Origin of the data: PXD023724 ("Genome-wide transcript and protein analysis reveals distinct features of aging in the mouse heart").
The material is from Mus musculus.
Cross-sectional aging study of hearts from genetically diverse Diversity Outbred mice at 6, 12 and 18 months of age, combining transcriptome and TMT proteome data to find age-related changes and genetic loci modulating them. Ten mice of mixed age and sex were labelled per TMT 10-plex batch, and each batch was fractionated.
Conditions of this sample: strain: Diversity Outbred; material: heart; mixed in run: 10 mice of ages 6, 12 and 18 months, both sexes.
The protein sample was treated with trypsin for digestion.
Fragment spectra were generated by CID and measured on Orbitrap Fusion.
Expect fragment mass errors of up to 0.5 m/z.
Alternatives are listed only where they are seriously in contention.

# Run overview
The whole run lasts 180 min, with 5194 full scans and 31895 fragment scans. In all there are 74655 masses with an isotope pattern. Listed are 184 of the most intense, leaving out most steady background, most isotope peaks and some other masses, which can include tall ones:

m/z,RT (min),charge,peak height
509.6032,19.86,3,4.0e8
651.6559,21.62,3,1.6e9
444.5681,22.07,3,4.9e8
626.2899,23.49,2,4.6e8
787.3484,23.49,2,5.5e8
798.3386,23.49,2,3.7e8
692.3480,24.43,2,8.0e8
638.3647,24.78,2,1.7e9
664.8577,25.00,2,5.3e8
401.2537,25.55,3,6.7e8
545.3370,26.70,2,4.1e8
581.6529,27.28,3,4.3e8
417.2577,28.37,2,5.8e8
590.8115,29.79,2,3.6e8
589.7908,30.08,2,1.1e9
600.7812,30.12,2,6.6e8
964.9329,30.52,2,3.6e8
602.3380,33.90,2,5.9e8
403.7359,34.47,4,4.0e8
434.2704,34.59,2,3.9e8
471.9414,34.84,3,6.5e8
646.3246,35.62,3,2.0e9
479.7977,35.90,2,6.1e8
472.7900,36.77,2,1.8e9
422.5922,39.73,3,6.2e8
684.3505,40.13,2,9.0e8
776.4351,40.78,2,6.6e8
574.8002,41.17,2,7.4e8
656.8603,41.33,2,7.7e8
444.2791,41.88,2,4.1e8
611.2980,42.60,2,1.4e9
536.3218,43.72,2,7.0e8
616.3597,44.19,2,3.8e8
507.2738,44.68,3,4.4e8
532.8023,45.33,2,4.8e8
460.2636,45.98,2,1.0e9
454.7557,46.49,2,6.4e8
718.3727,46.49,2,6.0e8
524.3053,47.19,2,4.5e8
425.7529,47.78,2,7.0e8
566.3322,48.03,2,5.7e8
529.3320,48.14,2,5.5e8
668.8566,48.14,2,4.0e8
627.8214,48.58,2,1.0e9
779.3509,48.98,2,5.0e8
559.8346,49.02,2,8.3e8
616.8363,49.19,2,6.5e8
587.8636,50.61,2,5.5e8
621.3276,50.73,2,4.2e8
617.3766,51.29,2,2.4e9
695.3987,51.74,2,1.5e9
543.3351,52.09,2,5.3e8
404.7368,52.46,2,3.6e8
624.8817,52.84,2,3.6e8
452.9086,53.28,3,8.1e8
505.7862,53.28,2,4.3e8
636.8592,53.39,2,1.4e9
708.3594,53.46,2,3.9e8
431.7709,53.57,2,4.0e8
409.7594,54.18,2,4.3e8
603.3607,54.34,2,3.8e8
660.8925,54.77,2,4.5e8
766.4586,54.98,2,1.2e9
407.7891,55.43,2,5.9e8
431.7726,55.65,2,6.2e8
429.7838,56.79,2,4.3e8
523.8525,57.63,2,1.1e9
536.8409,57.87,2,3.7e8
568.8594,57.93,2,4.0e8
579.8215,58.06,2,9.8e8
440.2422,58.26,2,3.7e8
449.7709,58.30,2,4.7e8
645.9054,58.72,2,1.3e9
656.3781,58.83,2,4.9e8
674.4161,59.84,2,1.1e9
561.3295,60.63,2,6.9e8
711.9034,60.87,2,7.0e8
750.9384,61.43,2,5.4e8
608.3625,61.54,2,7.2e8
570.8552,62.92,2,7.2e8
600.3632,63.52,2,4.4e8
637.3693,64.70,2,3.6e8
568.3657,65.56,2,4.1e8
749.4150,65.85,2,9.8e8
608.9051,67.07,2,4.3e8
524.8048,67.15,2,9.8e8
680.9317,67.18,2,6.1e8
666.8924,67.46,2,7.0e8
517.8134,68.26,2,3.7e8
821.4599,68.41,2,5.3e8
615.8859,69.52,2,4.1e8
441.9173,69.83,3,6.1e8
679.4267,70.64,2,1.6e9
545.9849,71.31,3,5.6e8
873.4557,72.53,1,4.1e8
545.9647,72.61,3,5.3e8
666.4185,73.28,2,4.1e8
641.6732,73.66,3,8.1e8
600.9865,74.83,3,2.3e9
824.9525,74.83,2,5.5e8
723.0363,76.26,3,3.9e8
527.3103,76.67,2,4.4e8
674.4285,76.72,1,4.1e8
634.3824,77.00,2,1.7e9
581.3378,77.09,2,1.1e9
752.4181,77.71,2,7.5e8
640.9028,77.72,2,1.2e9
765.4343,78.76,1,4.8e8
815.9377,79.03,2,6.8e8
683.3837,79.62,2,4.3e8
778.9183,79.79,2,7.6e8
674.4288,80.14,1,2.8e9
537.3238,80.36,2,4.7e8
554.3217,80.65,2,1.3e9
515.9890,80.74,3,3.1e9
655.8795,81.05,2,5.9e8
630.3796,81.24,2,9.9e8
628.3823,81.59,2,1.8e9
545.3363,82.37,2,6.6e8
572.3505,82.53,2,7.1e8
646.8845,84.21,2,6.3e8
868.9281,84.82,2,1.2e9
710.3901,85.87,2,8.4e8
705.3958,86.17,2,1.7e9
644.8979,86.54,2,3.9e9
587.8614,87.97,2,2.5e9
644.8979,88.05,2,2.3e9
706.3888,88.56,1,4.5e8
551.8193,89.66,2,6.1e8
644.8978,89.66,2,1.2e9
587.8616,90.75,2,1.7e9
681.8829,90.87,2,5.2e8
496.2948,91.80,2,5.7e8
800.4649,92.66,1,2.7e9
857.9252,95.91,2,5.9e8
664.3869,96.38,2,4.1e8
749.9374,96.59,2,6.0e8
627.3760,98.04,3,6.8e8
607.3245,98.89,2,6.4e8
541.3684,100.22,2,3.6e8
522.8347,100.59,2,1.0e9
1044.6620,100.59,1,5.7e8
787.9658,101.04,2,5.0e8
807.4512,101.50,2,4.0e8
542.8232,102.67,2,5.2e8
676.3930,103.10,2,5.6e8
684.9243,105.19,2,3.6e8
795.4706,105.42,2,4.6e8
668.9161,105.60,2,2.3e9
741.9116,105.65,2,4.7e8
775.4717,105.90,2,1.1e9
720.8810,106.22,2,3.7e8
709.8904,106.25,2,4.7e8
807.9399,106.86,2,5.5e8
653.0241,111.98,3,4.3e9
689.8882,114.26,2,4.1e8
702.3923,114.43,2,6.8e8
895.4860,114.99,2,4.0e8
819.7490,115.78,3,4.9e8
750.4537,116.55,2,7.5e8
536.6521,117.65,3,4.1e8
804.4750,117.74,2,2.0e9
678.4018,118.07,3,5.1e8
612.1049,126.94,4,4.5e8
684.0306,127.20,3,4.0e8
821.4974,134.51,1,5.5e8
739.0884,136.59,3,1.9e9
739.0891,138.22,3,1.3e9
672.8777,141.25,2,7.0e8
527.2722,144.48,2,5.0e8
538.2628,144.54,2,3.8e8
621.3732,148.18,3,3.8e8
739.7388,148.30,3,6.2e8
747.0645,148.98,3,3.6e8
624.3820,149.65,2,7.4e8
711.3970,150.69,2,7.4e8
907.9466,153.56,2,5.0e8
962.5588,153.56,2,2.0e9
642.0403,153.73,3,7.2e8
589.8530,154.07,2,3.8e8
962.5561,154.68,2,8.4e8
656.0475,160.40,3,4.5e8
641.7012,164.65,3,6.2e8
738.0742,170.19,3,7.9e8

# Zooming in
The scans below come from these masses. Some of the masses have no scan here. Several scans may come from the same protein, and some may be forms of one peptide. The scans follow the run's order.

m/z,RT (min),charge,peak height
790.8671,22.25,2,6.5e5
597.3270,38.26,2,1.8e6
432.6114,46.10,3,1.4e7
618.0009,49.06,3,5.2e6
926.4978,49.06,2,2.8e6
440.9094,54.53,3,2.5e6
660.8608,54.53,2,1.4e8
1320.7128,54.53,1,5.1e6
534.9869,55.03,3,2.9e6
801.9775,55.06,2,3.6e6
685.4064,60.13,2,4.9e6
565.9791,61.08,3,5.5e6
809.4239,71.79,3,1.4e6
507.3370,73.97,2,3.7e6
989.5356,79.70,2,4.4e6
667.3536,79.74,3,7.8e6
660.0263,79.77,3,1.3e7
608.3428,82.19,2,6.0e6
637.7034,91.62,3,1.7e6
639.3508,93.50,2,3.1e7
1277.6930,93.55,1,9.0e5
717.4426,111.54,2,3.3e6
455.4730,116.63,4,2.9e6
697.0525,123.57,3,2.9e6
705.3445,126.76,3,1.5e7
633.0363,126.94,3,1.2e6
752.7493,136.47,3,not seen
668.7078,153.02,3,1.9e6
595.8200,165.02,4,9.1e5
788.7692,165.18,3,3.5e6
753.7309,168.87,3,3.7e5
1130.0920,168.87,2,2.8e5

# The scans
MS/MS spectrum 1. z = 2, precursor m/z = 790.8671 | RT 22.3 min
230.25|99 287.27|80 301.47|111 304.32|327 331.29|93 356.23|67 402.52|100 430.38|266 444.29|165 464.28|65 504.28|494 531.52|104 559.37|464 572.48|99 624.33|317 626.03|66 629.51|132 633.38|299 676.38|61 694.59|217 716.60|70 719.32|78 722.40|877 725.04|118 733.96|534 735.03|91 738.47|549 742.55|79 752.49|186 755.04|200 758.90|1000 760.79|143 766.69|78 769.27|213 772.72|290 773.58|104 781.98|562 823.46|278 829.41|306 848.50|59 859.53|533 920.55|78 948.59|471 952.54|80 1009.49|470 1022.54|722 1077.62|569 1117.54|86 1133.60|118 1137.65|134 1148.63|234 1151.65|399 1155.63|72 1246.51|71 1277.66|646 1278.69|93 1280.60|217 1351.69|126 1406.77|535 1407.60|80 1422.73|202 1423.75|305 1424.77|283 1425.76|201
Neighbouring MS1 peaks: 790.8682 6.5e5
Explained peaks:
- b4, 722.40
- y8, 1022.54
- b9, 1277.66
- b7, 1077.62
- p-H2O^2, 781.98
- b10, 1406.77
- y7, 859.53
- y4, 504.28
- b6, 948.59
- b3, 559.37
- y9, 1151.65
- y2, 304.32
- y5, 633.38
- b2, 430.38
- b8, 1148.63
- y10, 1280.60
- y9-H2O, 1133.60
- b1, 301.47
- a3, 531.52
- b9+i, 1278.69
- y2-NH3, 287.27
- b10+i, 1407.60
- a6, 920.55
First choice: (tmt)-AEEYPEEAEER
Confidence in the match: almost certain, 99%
Protein: Thyroid hormone receptor-associated protein 3 (Thrap3, Q569Z6)

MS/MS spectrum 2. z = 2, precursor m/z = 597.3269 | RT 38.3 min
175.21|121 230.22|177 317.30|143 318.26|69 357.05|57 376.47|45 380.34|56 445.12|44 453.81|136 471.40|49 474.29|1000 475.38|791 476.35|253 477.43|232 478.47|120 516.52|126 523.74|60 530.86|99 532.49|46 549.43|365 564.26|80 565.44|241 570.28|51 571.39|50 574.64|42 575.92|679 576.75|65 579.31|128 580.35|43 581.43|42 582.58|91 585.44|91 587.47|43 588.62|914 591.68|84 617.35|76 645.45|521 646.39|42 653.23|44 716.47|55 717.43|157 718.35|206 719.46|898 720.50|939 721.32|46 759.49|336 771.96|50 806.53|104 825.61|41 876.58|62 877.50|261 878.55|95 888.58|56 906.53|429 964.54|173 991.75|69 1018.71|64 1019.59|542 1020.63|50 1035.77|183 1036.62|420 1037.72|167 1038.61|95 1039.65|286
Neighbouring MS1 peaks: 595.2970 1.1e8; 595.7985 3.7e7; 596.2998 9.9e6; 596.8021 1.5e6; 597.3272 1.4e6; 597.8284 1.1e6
Explained peaks:
- p-H2O^2, 588.62
- b7, 1019.59
- b4, 645.45
- b6, 906.53
- y4, 549.43
- b5, 759.49
- y7, 877.50
- b1, 317.30
- b3, 516.52
- y1, 175.21
- y6, 806.53
- y7+i, 878.55
- b6-H2O, 888.58
- b7+i, 1020.63
- b4+i, 646.39
First choice: (tmt)-SAQENFLR
Confidence in the match: almost certain, 99%
Protein: Xin actin-binding repeat-containing protein 2 (Xirp2, Q4U4S6)

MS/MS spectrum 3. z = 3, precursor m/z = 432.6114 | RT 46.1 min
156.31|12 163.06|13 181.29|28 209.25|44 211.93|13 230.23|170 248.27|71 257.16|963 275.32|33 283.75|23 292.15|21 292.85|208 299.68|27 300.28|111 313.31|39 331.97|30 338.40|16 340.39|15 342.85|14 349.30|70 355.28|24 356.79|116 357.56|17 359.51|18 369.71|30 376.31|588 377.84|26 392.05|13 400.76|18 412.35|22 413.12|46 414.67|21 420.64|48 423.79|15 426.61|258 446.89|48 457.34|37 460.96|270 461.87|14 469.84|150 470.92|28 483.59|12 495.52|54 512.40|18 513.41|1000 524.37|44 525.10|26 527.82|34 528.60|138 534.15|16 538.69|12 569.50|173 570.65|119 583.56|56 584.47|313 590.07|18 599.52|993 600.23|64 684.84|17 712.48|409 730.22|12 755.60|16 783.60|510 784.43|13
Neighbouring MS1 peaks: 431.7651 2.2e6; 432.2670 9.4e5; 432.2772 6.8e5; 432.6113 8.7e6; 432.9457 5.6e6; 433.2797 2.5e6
Explained peaks:
- y2, 513.41
- b3, 599.52
- y2^2, 257.16
- y1, 376.31
- b5, 783.60
- b4, 712.48
- y3, 584.47
- b6^2, 460.96
- p-H2O^3, 426.61
- y3^2, 292.85
- y6^2, 469.84
- b4^2, 356.79
- b3^2, 300.28
- y4^2, 349.30
- b5+i, 784.43
First choice: (tmt)-QLQLAHK(tmt)
Confidence in the match: about even, 45%
Could also be: (tmt)-QLQLHAK(tmt) (less likely, 30%)

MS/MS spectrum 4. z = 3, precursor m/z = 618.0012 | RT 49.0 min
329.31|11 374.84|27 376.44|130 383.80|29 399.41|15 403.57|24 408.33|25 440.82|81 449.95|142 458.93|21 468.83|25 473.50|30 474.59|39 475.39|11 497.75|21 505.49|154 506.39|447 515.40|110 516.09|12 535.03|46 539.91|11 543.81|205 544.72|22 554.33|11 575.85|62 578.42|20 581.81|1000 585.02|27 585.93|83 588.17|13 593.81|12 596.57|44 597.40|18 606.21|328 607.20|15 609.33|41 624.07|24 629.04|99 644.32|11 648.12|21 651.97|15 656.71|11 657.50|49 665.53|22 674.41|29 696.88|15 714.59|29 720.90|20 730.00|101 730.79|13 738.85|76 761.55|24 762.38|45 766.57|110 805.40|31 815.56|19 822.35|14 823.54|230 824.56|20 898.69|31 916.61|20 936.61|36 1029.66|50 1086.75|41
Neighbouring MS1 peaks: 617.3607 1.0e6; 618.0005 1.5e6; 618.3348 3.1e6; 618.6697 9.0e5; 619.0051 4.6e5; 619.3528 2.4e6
Explained peaks:
- b8-H2O^2, 506.39
- y3, 606.21
- y5, 823.54
- b9^2, 543.81
- y2, 505.49
- b7-H2O^2, 449.95
- y1, 376.44
- b3 or b8^2, 515.40
- y4, 766.57
- b12-H2O^2, 730.00
- b8, 1029.66
- b9-H2O^2, 535.03
- b9, 1086.75
- y6, 936.61
- y4^2, 383.80
- b11^2, 674.41
- b5, 714.59
- y6^2, 468.83
- b6^2, 408.33
- b10^2, 624.07
- b11-H2O^2, 665.53
- b7^2, 458.93
- y5+i, 824.56
- y3+i, 607.20
First choice: (tmt)-DVAAQTTLGC(cam)TEK(tmt)
Confidence in the match: almost certain, 99%
Protein: KN motif and ankyrin repeat domain-containing protein 3 (Kank3, Q9Z1P7)

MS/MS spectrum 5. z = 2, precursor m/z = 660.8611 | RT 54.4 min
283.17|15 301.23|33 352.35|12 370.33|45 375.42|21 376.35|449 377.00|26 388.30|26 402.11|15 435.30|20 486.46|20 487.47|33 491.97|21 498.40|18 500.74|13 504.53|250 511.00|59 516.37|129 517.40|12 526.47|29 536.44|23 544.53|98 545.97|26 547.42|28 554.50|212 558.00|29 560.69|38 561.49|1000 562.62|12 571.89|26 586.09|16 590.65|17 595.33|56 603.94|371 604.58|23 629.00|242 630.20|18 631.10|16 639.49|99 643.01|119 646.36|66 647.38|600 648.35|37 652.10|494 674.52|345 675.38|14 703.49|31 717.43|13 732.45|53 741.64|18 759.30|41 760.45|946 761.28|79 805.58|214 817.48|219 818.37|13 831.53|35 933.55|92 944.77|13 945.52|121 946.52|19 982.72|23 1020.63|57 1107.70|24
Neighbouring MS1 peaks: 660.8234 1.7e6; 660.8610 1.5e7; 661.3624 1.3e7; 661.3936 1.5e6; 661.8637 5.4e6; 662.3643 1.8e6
Explained peaks:
- y3, 561.49
- b6, 760.45
- p-H2O^2, 652.10
- y1, 376.35
- y2, 504.53
- b7, 817.48
- b8, 945.52
- y7, 933.55
- b6+i, 761.28
- b4, 646.36
- y8^2, 511.00
- y8, 1020.63
- a6, 732.45
- b2-H2O, 370.33
- b1, 301.23
- y2-NH3, 487.47
- b5, 703.49
- b2, 388.30
- b8+i, 946.52
- b7+i, 818.37
- y3+i, 562.62
First choice: (tmt)-ASEEGGGQK(tmt)
Confidence in the match: almost certain, 99%
Protein: Golgi membrane protein 1 (Golm1, Q91XA2)

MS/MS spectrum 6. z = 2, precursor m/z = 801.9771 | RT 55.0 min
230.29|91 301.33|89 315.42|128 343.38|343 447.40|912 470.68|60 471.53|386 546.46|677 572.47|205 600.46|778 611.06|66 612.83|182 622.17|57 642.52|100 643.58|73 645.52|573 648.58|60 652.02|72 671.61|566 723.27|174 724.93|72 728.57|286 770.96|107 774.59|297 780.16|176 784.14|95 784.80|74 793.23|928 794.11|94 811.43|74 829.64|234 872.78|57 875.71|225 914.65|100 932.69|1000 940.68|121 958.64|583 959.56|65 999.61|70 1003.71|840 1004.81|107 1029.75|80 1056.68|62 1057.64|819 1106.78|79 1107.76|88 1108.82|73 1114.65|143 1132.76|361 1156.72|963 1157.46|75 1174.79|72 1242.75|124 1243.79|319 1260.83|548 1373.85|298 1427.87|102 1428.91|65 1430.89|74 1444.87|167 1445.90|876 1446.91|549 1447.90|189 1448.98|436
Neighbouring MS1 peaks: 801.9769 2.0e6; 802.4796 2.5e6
Explained peaks:
- y7, 932.69
- b9, 1156.72
- p-H2O^2, 793.23
- y2, 447.40
- y8, 1003.71
- b8, 1057.64
- b3, 600.46
- y3, 546.46
- b7, 958.64
- y4, 645.52
- b4, 671.61
- y10, 1260.83
- b2, 471.53
- y9, 1132.76
- b1, 343.38
- y10-NH3, 1243.79
- y5, 774.59
- b5, 728.57
- b6, 829.64
- y6, 875.71
- a3, 572.47
- y9-H2O, 1114.65
- a1, 315.42
- y10-H2O, 1242.75
- b7-H2O, 940.68
- y8+i, 1004.81
- y7-H2O, 914.65
- a8, 1029.75
- b6-H2O, 811.43
- b7+i, 959.56
- y10-H2O^2, 622.17
First choice: (tmt)-IQEAGTEVVK(tmt)A
Confidence in the match: almost certain, 99%
Protein: Malate dehydrogenase, mitochondrial (Mdh2, P08249)

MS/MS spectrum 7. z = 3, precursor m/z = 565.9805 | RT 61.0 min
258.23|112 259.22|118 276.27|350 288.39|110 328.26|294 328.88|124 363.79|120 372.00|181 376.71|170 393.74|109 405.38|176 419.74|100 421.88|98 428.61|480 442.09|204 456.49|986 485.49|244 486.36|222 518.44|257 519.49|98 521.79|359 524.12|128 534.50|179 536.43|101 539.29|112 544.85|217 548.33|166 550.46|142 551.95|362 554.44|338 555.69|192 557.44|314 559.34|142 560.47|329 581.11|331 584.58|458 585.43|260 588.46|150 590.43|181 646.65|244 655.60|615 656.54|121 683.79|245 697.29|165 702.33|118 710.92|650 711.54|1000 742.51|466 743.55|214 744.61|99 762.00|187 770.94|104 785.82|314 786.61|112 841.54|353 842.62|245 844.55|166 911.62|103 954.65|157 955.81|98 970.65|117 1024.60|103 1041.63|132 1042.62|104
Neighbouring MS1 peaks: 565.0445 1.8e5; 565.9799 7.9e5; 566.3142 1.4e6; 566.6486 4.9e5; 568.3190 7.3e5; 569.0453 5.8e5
Explained peaks:
- b12^2, 710.92
- y5 or b5, 655.60
- y7^2, 428.61
- y6, 742.51
- b4, 584.58
- b7, 841.54
- y2, 276.27
- b10-H2O^2, 581.11
- p-H2O^3, 560.47
- y4, 518.44
- b7+i, 842.62
- y13^2, 683.79
- b3, 485.49
- b11^2, 646.65
- y6+i, 743.55
- y6^2 or y10^3, 372.00
- y3, 405.38
- b8, 954.65
- y9 or b9, 1041.63
- y8, 970.65
- b8+i, 955.81
- y4+i, 519.49
First choice: (tmt)-TPGVAADLSHIETR
Confidence in the match: almost certain, 99%
Protein: Malate dehydrogenase, mitochondrial (Mdh2, P08249)

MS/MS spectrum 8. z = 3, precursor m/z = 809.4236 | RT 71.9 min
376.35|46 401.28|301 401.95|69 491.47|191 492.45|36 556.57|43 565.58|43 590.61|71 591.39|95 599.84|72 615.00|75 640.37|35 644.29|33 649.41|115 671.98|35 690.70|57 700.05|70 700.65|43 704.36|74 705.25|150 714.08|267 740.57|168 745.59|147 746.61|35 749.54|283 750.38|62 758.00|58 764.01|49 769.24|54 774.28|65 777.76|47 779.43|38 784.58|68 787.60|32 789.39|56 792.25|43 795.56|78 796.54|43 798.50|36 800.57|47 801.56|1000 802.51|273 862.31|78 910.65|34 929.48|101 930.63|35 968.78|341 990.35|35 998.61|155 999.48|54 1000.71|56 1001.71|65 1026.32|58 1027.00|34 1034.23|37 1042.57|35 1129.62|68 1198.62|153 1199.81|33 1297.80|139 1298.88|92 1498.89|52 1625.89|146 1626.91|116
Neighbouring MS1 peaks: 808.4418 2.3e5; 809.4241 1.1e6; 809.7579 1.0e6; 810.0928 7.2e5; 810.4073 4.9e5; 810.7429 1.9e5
Explained peaks:
- y5, 801.56
- b19^2, 968.78
- y5^2, 401.28
- b15^2, 749.54
- y5+i, 802.51
- b14^2 or y18^3, 714.08
- y2, 491.47
- b15-H2O^2, 740.57
- b10, 998.61
- b12, 1198.62
- y19-H2O^3, 745.59
- b16, 1625.89
- b13, 1297.80
- b16+i, 1626.91
- b13^2, 649.41
- y6, 929.48
- b6, 591.39
- b13+i, 1298.88
- b17^2, 862.31
- y9^2, 615.00
- b12^2, 599.84
- y3, 590.61
- y8, 1129.62
- y5-NH3, 784.58
- y7, 1000.71
- b10+i, 999.48
- y1, 376.35
- y8^2, 565.58
- y2+i, 492.45
- y6+i, 930.63
- b12+i, 1199.81
First choice: SSLATMAHAQSLVEAQPNVDK(tmt)
Confidence in the match: almost certain, 99%
Protein: 2-oxoglutarate dehydrogenase complex component E1 (Ogdh, Q60597)

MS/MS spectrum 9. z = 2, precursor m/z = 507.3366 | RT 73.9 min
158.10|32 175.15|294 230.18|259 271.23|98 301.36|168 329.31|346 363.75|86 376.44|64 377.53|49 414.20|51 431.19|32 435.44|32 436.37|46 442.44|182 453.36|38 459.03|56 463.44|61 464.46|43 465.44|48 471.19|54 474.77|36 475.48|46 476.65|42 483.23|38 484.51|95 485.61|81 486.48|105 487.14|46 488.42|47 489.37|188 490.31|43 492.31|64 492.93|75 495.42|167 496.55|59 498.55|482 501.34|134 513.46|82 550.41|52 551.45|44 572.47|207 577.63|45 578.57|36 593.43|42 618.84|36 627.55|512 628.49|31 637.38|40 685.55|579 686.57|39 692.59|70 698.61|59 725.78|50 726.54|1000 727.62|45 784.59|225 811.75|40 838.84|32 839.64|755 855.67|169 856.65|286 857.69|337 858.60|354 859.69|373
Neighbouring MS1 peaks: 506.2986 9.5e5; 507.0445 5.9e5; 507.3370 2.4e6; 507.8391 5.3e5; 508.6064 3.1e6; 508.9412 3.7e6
Explained peaks:
- b5, 726.54
- b6, 839.64
- y6, 685.55
- b4, 627.55
- p-H2O^2, 498.55
- b1, 329.31
- y1, 175.15
- y5, 572.47
- b2, 442.44
- a1, 301.36
- b3-H2O, 495.42
- y4, 501.34
- y2-NH3, 271.23
- b3, 513.46
- a5, 698.61
- b3-H2O+i, 496.55
- b5+i, 727.62
- y6+i, 686.57
- b4+i, 628.49
First choice: (tmt)-VLANVIR
Confidence in the match: almost certain, 99%
Protein: 2-oxoglutarate dehydrogenase complex component E1 (Ogdh, Q60597)

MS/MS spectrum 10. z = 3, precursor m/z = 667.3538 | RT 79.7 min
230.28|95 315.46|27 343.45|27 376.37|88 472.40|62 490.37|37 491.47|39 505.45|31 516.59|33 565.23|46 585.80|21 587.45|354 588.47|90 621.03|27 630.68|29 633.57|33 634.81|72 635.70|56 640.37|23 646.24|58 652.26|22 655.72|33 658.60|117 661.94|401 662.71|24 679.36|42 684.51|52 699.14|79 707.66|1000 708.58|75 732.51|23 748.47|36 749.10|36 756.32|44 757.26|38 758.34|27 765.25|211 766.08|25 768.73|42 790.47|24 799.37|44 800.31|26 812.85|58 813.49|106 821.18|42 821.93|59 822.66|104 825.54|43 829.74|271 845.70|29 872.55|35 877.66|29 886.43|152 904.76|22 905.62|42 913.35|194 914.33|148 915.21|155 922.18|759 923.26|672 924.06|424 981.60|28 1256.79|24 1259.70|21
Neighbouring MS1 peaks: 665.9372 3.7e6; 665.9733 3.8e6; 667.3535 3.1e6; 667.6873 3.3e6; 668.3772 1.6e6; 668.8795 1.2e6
Explained peaks: none made
First choice: no peptide assigned

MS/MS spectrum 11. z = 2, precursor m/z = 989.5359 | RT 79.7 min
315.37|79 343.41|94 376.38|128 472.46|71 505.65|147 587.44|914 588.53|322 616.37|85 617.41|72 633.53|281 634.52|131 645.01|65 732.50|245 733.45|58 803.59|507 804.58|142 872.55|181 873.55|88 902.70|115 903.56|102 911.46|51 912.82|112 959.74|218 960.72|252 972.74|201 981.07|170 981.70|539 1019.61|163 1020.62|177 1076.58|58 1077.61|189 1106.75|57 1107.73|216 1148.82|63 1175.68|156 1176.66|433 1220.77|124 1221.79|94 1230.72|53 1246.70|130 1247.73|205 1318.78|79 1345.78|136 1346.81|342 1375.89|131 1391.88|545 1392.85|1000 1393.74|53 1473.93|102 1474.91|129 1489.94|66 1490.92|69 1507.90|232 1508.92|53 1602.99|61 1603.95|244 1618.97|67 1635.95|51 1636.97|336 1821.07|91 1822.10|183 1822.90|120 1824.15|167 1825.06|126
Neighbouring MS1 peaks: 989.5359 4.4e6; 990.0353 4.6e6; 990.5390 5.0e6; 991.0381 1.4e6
Explained peaks:
- b3, 587.44
- y11, 1391.88
- y5, 803.59
- b3+i, 588.53
- y3, 633.53
- y4, 732.50
- y7, 959.74
- b6, 872.55
- b7, 1019.61
- b9, 1175.68
- y5+i, 804.58
- b11, 1345.78
- y3+i, 634.52
- b10, 1246.70
- y1, 376.38
- y9, 1220.77
- y6, 902.70
- b12, 1473.93
- b1, 343.41
- y9+i, 1221.79
- b6+i, 873.55
- a4 or y3-NH3, 616.37
- a1, 315.37
- b2, 472.46
- y12-NH3+i, 1490.92
- y13-NH3, 1618.97
- y12-NH3, 1489.94
- b13, 1602.99
- y4+i, 733.45
- b8, 1076.58
- y8, 1106.75
- y13, 1635.95
First choice: (tmt)-IEDGNNFGVAVQEK(tmt)
Confidence in the match: almost certain, 99%
Protein: Proteasome activator complex subunit 1 (Psme1, P97371)

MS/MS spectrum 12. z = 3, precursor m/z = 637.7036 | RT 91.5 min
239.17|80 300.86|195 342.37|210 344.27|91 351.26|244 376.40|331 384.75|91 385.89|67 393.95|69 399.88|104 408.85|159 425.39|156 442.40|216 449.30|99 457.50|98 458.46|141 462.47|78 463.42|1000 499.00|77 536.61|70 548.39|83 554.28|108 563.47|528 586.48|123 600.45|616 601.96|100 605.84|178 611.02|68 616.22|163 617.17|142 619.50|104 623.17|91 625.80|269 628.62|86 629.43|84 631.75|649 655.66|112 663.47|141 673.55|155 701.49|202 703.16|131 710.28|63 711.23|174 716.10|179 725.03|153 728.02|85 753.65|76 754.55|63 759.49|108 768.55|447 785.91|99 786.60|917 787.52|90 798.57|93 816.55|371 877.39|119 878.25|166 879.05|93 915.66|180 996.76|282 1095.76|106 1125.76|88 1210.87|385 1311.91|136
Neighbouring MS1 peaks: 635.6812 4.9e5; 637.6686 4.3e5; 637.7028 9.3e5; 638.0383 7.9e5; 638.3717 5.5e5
Explained peaks:
- y2, 463.42
- b5, 786.60
- p-H2O^3, 631.75
- y3, 600.45
- y8^2, 563.47
- b12^2 or b5-H2O, 768.55
- b9, 1210.87
- y5, 816.55
- y1, 376.40
- b7, 996.76
- b6^2, 442.40
- y4, 701.49
- y3^2, 300.86
- y6, 915.66
- b11-H2O^2, 716.10
- b9^2, 605.84
- y5^2, 408.85
- b4, 673.55
- b11^2, 725.03
- y6^2, 458.46
- y10^2, 663.47
- b10, 1311.91
- b3, 586.48
- b12-H2O^2, 759.49
- b8, 1095.76
- b2, 457.50
- y5-H2O, 798.57
- b1, 344.27
- b5+i, 787.52
- y8, 1125.76
- y11^2, 728.02
- b8^2, 548.39
- b7^2, 499.00
- b5^2, 393.95
- y9-H2O^2, 611.02
First choice: (tmt)-NLESLPLVDTHSK(tmt)
Confidence in the match: almost certain, 99%
Protein: Vimentin (Vim, P20152)

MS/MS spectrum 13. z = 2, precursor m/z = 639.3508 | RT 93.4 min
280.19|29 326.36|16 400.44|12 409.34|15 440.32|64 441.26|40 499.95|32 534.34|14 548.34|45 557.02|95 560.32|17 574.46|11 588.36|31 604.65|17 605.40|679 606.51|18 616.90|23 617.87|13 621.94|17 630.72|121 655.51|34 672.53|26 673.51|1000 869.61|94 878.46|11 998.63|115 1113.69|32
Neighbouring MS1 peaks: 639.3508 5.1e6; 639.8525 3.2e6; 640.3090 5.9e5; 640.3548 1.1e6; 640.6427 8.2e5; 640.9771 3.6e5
Explained peaks:
- b5, 673.51
- y5, 605.40
- p-H2O^2, 630.72
- b8, 998.63
- b7, 869.61
- b5-H2O, 655.51
- y5-NH3, 588.36
- y2, 280.19
- y5+i, 606.51
- y3, 409.34
- b4, 574.46
First choice: (tmt)-VASSVPVENF
Confidence in the match: almost certain, 99%
Protein: 2-oxoglutarate dehydrogenase complex component E1 (Ogdh, Q60597)

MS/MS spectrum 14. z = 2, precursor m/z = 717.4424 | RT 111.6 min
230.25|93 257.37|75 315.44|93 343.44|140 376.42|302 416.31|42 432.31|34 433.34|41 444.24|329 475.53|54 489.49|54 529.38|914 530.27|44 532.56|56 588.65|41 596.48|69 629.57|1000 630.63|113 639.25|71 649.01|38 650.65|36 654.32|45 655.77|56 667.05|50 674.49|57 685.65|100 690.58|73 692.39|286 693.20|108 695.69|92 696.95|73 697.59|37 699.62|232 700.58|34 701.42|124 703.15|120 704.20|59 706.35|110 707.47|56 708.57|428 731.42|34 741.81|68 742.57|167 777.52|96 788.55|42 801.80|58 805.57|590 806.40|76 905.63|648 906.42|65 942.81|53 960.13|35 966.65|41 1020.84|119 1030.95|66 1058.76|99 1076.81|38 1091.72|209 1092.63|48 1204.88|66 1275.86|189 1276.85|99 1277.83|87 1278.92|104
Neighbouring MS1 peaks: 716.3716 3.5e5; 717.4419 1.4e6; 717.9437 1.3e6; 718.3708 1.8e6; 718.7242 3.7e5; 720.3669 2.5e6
Explained peaks:
- y4, 629.57
- b3, 529.38
- y6, 905.63
- b5, 805.57
- p-H2O^2, 708.57
- y1, 376.42
- b4, 692.39
- y8, 1091.72
- y5, 742.57
- b1, 343.44
- y7, 1020.84
- y4+i, 630.63
- b4+i, 693.20
- b8, 1058.76
- a5, 777.52
- a1 or y4^2, 315.44
- b5+i, 806.40
- b4-H2O, 674.49
- y3, 532.56
- y2, 475.53
- y8+i, 1092.63
- b3+i, 530.27
- b5-NH3, 788.55
First choice: (tmt)-IADYLPGVK(tmt)
Confidence in the match: almost certain, 99%
Protein: Monocarboxylate transporter 10 (Slc16a10, Q3U9N9)

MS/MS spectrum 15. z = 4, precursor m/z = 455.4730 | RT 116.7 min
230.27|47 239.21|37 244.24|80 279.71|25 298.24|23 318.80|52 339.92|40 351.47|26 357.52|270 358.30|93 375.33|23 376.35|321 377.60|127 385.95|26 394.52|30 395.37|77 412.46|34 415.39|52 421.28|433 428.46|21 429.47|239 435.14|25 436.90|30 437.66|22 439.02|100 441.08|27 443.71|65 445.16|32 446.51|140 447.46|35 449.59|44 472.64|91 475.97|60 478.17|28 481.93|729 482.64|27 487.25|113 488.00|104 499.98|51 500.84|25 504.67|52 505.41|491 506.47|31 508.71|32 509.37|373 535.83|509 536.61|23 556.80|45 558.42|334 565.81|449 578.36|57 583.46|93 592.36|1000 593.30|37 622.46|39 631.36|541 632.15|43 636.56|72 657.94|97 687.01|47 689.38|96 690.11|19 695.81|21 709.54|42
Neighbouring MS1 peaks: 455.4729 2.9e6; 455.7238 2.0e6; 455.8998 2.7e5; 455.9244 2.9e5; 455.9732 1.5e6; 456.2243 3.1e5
Explained peaks:
- b8^2, 592.36
- y8^2, 631.36
- b7^2, 535.83
- y2, 505.41
- y7^2, 565.81
- y6^2, 509.37
- b3, 558.42
- y1, 376.35
- b2, 429.47
- b9^2, 657.94
- b4, 689.38
- b8-H2O^2, 583.46
- y2+i, 506.47
First choice: (tmt)-QAEMLDDLMEK(tmt) with a calcium ion in place of two protons (+37.947 Da); the site is not settled
Confidence in the match: highly likely, 90%
Protein: Adenylate kinase 2, mitochondrial (Ak2, Q9WTP6)

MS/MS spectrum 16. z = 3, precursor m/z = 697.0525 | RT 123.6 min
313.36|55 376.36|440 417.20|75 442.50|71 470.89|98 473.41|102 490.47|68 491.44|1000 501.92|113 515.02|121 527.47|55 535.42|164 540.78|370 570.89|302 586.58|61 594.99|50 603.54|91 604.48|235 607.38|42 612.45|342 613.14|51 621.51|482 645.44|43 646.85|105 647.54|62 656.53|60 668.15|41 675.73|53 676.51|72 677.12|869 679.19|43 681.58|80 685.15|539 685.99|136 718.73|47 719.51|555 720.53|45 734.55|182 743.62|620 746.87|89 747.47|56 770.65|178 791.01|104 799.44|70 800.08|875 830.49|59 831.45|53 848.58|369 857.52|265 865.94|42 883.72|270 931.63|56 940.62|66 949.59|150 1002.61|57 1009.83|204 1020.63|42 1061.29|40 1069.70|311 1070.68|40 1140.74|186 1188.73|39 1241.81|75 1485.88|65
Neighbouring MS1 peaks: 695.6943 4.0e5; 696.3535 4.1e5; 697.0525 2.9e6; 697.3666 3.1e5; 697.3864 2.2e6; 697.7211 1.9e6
Explained peaks:
- y2, 491.44
- b13^2, 800.08
- b11-H2O^2, 677.12
- b12^2, 743.62
- y4, 719.51
- b10^2, 621.51
- y1, 376.36
- y5, 848.58
- b10-H2O^2, 612.45
- b8, 1069.70
- b9^2, 570.89
- b6, 883.72
- b14^2, 857.52
- y3, 604.48
- b9, 1140.74
- b12-H2O^2, 734.55
- b5, 770.65
- b8^2, 535.42
- y6, 949.59
- y7-H2O^2, 501.92
- b13-H2O^2, 791.01
- y2-H2O, 473.41
- b7^2, 470.89
- b10, 1241.81
- b7, 940.62
- b12, 1485.88
- b4, 656.53
- y5-H2O, 830.49
- y7-H2O, 1002.61
- y6-H2O, 931.63
- b3, 527.47
- y9-H2O^2, 594.99
- y4+i, 720.53
- y7, 1020.63
- b8+i, 1070.68
- y9-H2O, 1188.73
First choice: (tmt)-ILAENLGEATEDLDK(tmt)
Confidence in the match: almost certain, 99%
Protein: Intermembrane lipid transfer protein VPS13C (Vps13c, Q8BX70)

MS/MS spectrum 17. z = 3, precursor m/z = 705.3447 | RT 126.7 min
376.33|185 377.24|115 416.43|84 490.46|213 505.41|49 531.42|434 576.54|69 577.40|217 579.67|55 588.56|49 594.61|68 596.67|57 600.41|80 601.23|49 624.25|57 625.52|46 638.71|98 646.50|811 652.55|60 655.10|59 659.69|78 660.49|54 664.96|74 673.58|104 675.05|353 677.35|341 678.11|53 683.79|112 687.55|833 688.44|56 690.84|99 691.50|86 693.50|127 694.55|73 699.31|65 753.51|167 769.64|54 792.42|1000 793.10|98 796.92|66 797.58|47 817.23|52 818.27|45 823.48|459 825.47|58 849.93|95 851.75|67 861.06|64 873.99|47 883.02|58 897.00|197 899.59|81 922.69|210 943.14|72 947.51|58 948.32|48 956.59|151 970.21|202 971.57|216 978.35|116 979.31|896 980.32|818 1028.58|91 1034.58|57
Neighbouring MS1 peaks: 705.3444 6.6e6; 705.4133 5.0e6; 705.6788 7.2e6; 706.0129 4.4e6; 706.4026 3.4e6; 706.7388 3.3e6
Explained peaks: none made
First choice: no reliable match

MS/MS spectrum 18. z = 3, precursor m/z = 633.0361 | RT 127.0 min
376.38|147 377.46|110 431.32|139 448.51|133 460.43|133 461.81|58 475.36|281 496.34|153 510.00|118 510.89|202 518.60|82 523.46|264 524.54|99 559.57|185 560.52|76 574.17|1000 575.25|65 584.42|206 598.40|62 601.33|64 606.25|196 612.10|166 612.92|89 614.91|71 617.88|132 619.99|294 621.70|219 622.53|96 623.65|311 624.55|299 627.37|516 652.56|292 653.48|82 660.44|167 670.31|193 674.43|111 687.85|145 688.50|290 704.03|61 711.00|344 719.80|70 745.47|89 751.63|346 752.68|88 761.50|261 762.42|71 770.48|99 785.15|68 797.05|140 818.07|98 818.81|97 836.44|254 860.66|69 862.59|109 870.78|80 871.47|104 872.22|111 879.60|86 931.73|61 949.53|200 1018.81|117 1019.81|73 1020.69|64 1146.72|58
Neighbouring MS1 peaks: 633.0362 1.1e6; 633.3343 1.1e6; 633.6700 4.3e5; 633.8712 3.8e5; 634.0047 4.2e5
Explained peaks:
- b8^2, 574.17
- p-H2O^3, 627.37
- y4, 751.63
- b9^2, 623.65
- y3, 652.56
- y2, 523.46
- b4 or b11^2, 761.50
- y1, 376.38
- b10^2, 687.85
- b7^2, 510.00
- b7, 1018.81
- y5-NH3, 862.59
- y2+i, 524.54
- y4+i, 752.68
- y5, 879.60
- y3+i, 653.48
- b7+i, 1019.81
- b8, 1146.72
First choice: (tmt)-RDFLSGIQVEFK(tmt)
Confidence in the match: almost certain, 98%
Protein: Intermembrane lipid transfer protein VPS13C (Vps13c, Q8BX70)

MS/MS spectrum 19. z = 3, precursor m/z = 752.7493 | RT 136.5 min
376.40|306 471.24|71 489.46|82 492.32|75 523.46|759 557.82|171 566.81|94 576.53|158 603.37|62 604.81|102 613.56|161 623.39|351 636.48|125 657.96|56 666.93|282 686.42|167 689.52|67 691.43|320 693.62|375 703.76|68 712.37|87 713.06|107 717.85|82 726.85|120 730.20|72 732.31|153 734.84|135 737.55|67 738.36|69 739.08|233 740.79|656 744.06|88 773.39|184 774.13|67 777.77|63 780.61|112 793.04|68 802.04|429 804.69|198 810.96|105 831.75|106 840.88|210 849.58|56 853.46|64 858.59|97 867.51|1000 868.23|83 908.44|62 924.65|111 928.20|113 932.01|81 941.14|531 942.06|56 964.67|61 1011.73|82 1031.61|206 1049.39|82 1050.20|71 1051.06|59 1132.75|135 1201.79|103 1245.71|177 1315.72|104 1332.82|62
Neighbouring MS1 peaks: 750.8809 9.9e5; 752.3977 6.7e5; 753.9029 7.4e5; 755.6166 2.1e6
Explained peaks:
- y6 or b15^2, 867.51
- y2, 523.46
- b16^2, 941.14
- b14-H2O^2, 802.04
- y4, 693.62
- b9^2, 623.39
- y1, 376.40
- b10^2, 666.93
- b12^2, 739.08
- b9, 1245.71
- b11-H2O^2, 686.42
- b8, 1132.75
- y3, 636.48
- y5, 780.61
- y7, 924.65
- b14^2, 810.96
- b15-H2O^2, 858.59
- b8^2, 566.81
- y8, 1011.73
- b12-H2O^2, 730.20
- a4, 689.52
- b10, 1332.82
- b3, 603.37
- y6-H2O, 849.58
- b10-H2O^2, 657.96
First choice: (tmt)-MLENQSSLLSGSSGIFK(tmt)
Confidence in the match: almost certain, 99%
Protein: Monocarboxylate transporter 10 (Slc16a10, Q3U9N9)

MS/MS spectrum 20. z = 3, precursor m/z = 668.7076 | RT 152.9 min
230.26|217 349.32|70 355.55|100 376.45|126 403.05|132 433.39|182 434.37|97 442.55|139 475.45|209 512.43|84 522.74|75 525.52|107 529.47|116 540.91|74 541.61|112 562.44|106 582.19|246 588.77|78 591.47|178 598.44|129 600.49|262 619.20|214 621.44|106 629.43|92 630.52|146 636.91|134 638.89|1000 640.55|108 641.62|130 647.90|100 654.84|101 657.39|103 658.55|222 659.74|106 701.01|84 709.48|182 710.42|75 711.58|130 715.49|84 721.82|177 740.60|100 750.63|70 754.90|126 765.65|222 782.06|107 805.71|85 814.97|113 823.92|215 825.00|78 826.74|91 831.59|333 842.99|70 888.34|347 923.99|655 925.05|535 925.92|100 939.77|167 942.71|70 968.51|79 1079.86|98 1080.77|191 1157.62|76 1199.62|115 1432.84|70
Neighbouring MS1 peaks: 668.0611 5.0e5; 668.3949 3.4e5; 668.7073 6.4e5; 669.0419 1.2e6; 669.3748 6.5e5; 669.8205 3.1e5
Explained peaks:
- y12^2, 831.59
- y8^2, 600.49
- b11^2, 765.65
- b4, 658.55
- y2, 475.45
- y6, 939.77
- a4, 630.52
- b2, 442.55
- y1, 376.45
- b3, 529.47
- y8, 1199.62
- b12^2, 814.97
- b4-H2O, 640.55
- y11^2, 782.06
- b4+i, 659.74
- y5, 826.74
- b5, 805.71
- b10^2, 701.01
First choice: (tmt)-LVSEFPYIEAEVK(tmt) plus a sodium ion in place of a proton (+21.982 Da), site not determined
Confidence in the match: highly likely, 90%
Protein: Glycerol-3-phosphate dehydrogenase, mitochondrial (Gpd2, Q64521)

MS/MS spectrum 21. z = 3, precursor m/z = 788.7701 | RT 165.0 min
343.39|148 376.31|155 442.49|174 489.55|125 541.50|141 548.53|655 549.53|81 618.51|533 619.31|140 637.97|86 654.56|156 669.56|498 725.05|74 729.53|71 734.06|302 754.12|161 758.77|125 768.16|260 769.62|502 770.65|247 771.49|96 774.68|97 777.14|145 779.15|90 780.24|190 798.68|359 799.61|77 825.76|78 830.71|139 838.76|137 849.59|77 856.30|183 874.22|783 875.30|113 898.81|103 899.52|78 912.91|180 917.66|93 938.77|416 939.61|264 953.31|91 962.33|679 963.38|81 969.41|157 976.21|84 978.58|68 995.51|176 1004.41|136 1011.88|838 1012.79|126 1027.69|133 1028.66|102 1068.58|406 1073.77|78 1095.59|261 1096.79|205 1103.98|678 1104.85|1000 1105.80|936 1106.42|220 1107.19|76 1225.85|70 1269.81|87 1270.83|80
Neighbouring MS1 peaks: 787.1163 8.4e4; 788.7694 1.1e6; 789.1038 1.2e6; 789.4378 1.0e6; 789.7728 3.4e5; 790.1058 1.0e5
Explained peaks: none made
First choice: no reliable match

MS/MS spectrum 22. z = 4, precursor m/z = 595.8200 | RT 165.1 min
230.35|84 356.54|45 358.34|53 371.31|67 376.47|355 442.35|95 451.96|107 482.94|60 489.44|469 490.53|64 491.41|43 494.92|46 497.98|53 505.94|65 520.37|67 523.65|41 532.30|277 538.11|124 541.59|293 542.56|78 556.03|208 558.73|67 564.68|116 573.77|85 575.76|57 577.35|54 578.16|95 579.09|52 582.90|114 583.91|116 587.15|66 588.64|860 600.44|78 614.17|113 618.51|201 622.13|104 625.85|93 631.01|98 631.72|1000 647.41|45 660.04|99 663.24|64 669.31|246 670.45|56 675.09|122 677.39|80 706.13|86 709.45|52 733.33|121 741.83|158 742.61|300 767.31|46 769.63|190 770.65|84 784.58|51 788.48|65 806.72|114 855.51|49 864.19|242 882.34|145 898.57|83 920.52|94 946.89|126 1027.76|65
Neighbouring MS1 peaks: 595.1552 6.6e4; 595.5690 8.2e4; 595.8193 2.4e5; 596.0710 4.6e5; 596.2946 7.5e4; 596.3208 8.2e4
Explained peaks:
- y2, 489.44
- y1, 376.47
- b3, 541.59
- y13^2, 864.19
- y3, 618.51
- b5, 769.63
- y11^2, 741.83
- b14^2, 882.34
- b15^2, 946.89
- y12^2, 806.72
- b2, 442.35
- y14^2, 920.52
- b5+i, 770.65
- b6, 898.57
- y10^2, 677.39
- y3-H2O, 600.44
- b3+i, 542.56
- b7, 1027.76
- y2+i, 490.53
First choice: (tmt)-LVVLDEELEGVSPDELK(tmt) with a calcium ion in place of two protons (+37.947 Da); the site is not settled
Confidence in the match: highly likely, 90%
Protein: Glia maturation factor beta (Gmfb, Q9CQI3)

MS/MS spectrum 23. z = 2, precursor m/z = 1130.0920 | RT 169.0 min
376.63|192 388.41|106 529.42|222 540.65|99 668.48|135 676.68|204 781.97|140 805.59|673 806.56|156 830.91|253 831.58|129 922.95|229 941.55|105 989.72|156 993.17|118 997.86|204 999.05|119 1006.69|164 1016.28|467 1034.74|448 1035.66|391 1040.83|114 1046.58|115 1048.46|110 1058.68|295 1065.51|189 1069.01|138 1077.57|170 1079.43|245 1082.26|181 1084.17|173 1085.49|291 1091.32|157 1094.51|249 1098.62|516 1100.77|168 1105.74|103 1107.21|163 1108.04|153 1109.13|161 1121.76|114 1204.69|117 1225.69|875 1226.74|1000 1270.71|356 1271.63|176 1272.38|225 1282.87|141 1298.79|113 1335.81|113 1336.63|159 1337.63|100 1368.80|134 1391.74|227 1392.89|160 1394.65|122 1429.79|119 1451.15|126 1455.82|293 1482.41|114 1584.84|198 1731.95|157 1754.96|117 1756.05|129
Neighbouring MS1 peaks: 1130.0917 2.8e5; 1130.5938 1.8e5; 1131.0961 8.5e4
Explained peaks:
- y8, 1225.69
- b4, 805.59
- b6, 1034.74
- y13^2, 922.95
- b9, 1391.74
- b2, 529.42
- y6, 997.86
- b3, 676.68
- y1, 376.63
- a6, 1006.69
- b9+i, 1392.89
- b4+i, 806.56
- y3, 668.48
- b12+i, 1756.05
- y6+i, 999.05
- b12, 1754.96
- y9-H2O, 1335.81
- a1, 388.41
First choice: (tmt)-WLFETQPMESLYEK(tmt)
Confidence in the match: almost certain, 99%
Protein: Xin actin-binding repeat-containing protein 2 (Xirp2, Q4U4S6)

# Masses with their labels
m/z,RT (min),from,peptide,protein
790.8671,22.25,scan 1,(tmt)-AEEYPEEAEER,Thrap3
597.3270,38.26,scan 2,(tmt)-SAQENFLR,Xirp2
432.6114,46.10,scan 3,(tmt)-QLQLAHK(tmt) (only a guess),-
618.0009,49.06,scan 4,(tmt)-DVAAQTTLGC(cam)TEK(tmt),Kank3
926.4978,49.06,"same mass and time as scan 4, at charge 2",(tmt)-DVAAQTTLGC(cam)TEK(tmt),Kank3
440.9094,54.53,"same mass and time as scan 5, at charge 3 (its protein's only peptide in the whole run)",(tmt)-ASEEGGGQK(tmt),Golm1 (rests on one peptide)
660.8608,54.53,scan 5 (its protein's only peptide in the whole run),(tmt)-ASEEGGGQK(tmt),Golm1 (rests on one peptide)
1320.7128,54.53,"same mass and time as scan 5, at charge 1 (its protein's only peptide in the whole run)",(tmt)-ASEEGGGQK(tmt),Golm1 (rests on one peptide)
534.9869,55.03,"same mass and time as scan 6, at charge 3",(tmt)-IQEAGTEVVK(tmt)A,Mdh2
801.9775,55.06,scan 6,(tmt)-IQEAGTEVVK(tmt)A,Mdh2
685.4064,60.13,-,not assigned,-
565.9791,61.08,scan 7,(tmt)-TPGVAADLSHIETR,Mdh2
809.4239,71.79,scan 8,SSLATMAHAQSLVEAQPNVDK(tmt),Ogdh
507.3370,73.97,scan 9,(tmt)-VLANVIR,Ogdh
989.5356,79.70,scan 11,(tmt)-IEDGNNFGVAVQEK(tmt),Psme1
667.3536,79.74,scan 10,not assigned,-
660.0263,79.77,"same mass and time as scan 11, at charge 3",(tmt)-IEDGNNFGVAVQEK(tmt),Psme1
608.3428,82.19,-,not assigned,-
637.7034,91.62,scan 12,(tmt)-NLESLPLVDTHSK(tmt),Vim
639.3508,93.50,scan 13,(tmt)-VASSVPVENF,Ogdh
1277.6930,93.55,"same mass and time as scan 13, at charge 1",(tmt)-VASSVPVENF,Ogdh
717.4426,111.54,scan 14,(tmt)-IADYLPGVK(tmt),Slc16a10
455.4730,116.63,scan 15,(tmt)-QAEMLDDLMEK(tmt) with a calcium ion in place of two protons (+37.947 Da) (unlocalised),Ak2
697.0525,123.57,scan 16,(tmt)-ILAENLGEATEDLDK(tmt),Vps13c
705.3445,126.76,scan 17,not assigned,-
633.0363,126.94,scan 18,(tmt)-RDFLSGIQVEFK(tmt),Vps13c
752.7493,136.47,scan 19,(tmt)-MLENQSSLLSGSSGIFK(tmt),Slc16a10
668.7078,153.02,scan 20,"(tmt)-LVSEFPYIEAEVK(tmt), carrying a sodium ion in place of a proton (+21.982 Da) at an undetermined site",Gpd2
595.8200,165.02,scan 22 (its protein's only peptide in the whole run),"(tmt)-LVVLDEELEGVSPDELK(tmt) plus a calcium ion in place of two protons (+37.947 Da), site not determined",Gmfb (rests on one peptide)
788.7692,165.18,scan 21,not assigned,-
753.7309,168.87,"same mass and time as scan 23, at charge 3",(tmt)-WLFETQPMESLYEK(tmt),Xirp2
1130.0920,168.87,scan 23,(tmt)-WLFETQPMESLYEK(tmt),Xirp2

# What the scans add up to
- Scans 2 and 23: 2 peptides of Xin actin-binding repeat-containing protein 2 (Xirp2, Q4U4S6). These scans cover residues 144-151 and 868-881 of its 3784 residues.
- Scans 6 and 7: 2 peptides of Malate dehydrogenase, mitochondrial (Mdh2, P08249). These scans cover residues 61-74 and 230-240 of its 338 residues.
- Scans 8, 9 and 13: 3 peptides of 2-oxoglutarate dehydrogenase complex component E1 (Ogdh, Q60597). These scans cover residues 102-122, 317-323 and 620-629 of its 1023 residues.
- Scans 14 and 19: 2 peptides of Monocarboxylate transporter 10 (Slc16a10, Q3U9N9). These scans cover residues 346-354 and 489-505 of its 512 residues.
- Scans 16 and 18: 2 peptides of Intermembrane lipid transfer protein VPS13C (Vps13c, Q8BX70). These scans cover residues 1364-1378 and 3176-3187 of its 3748 residues.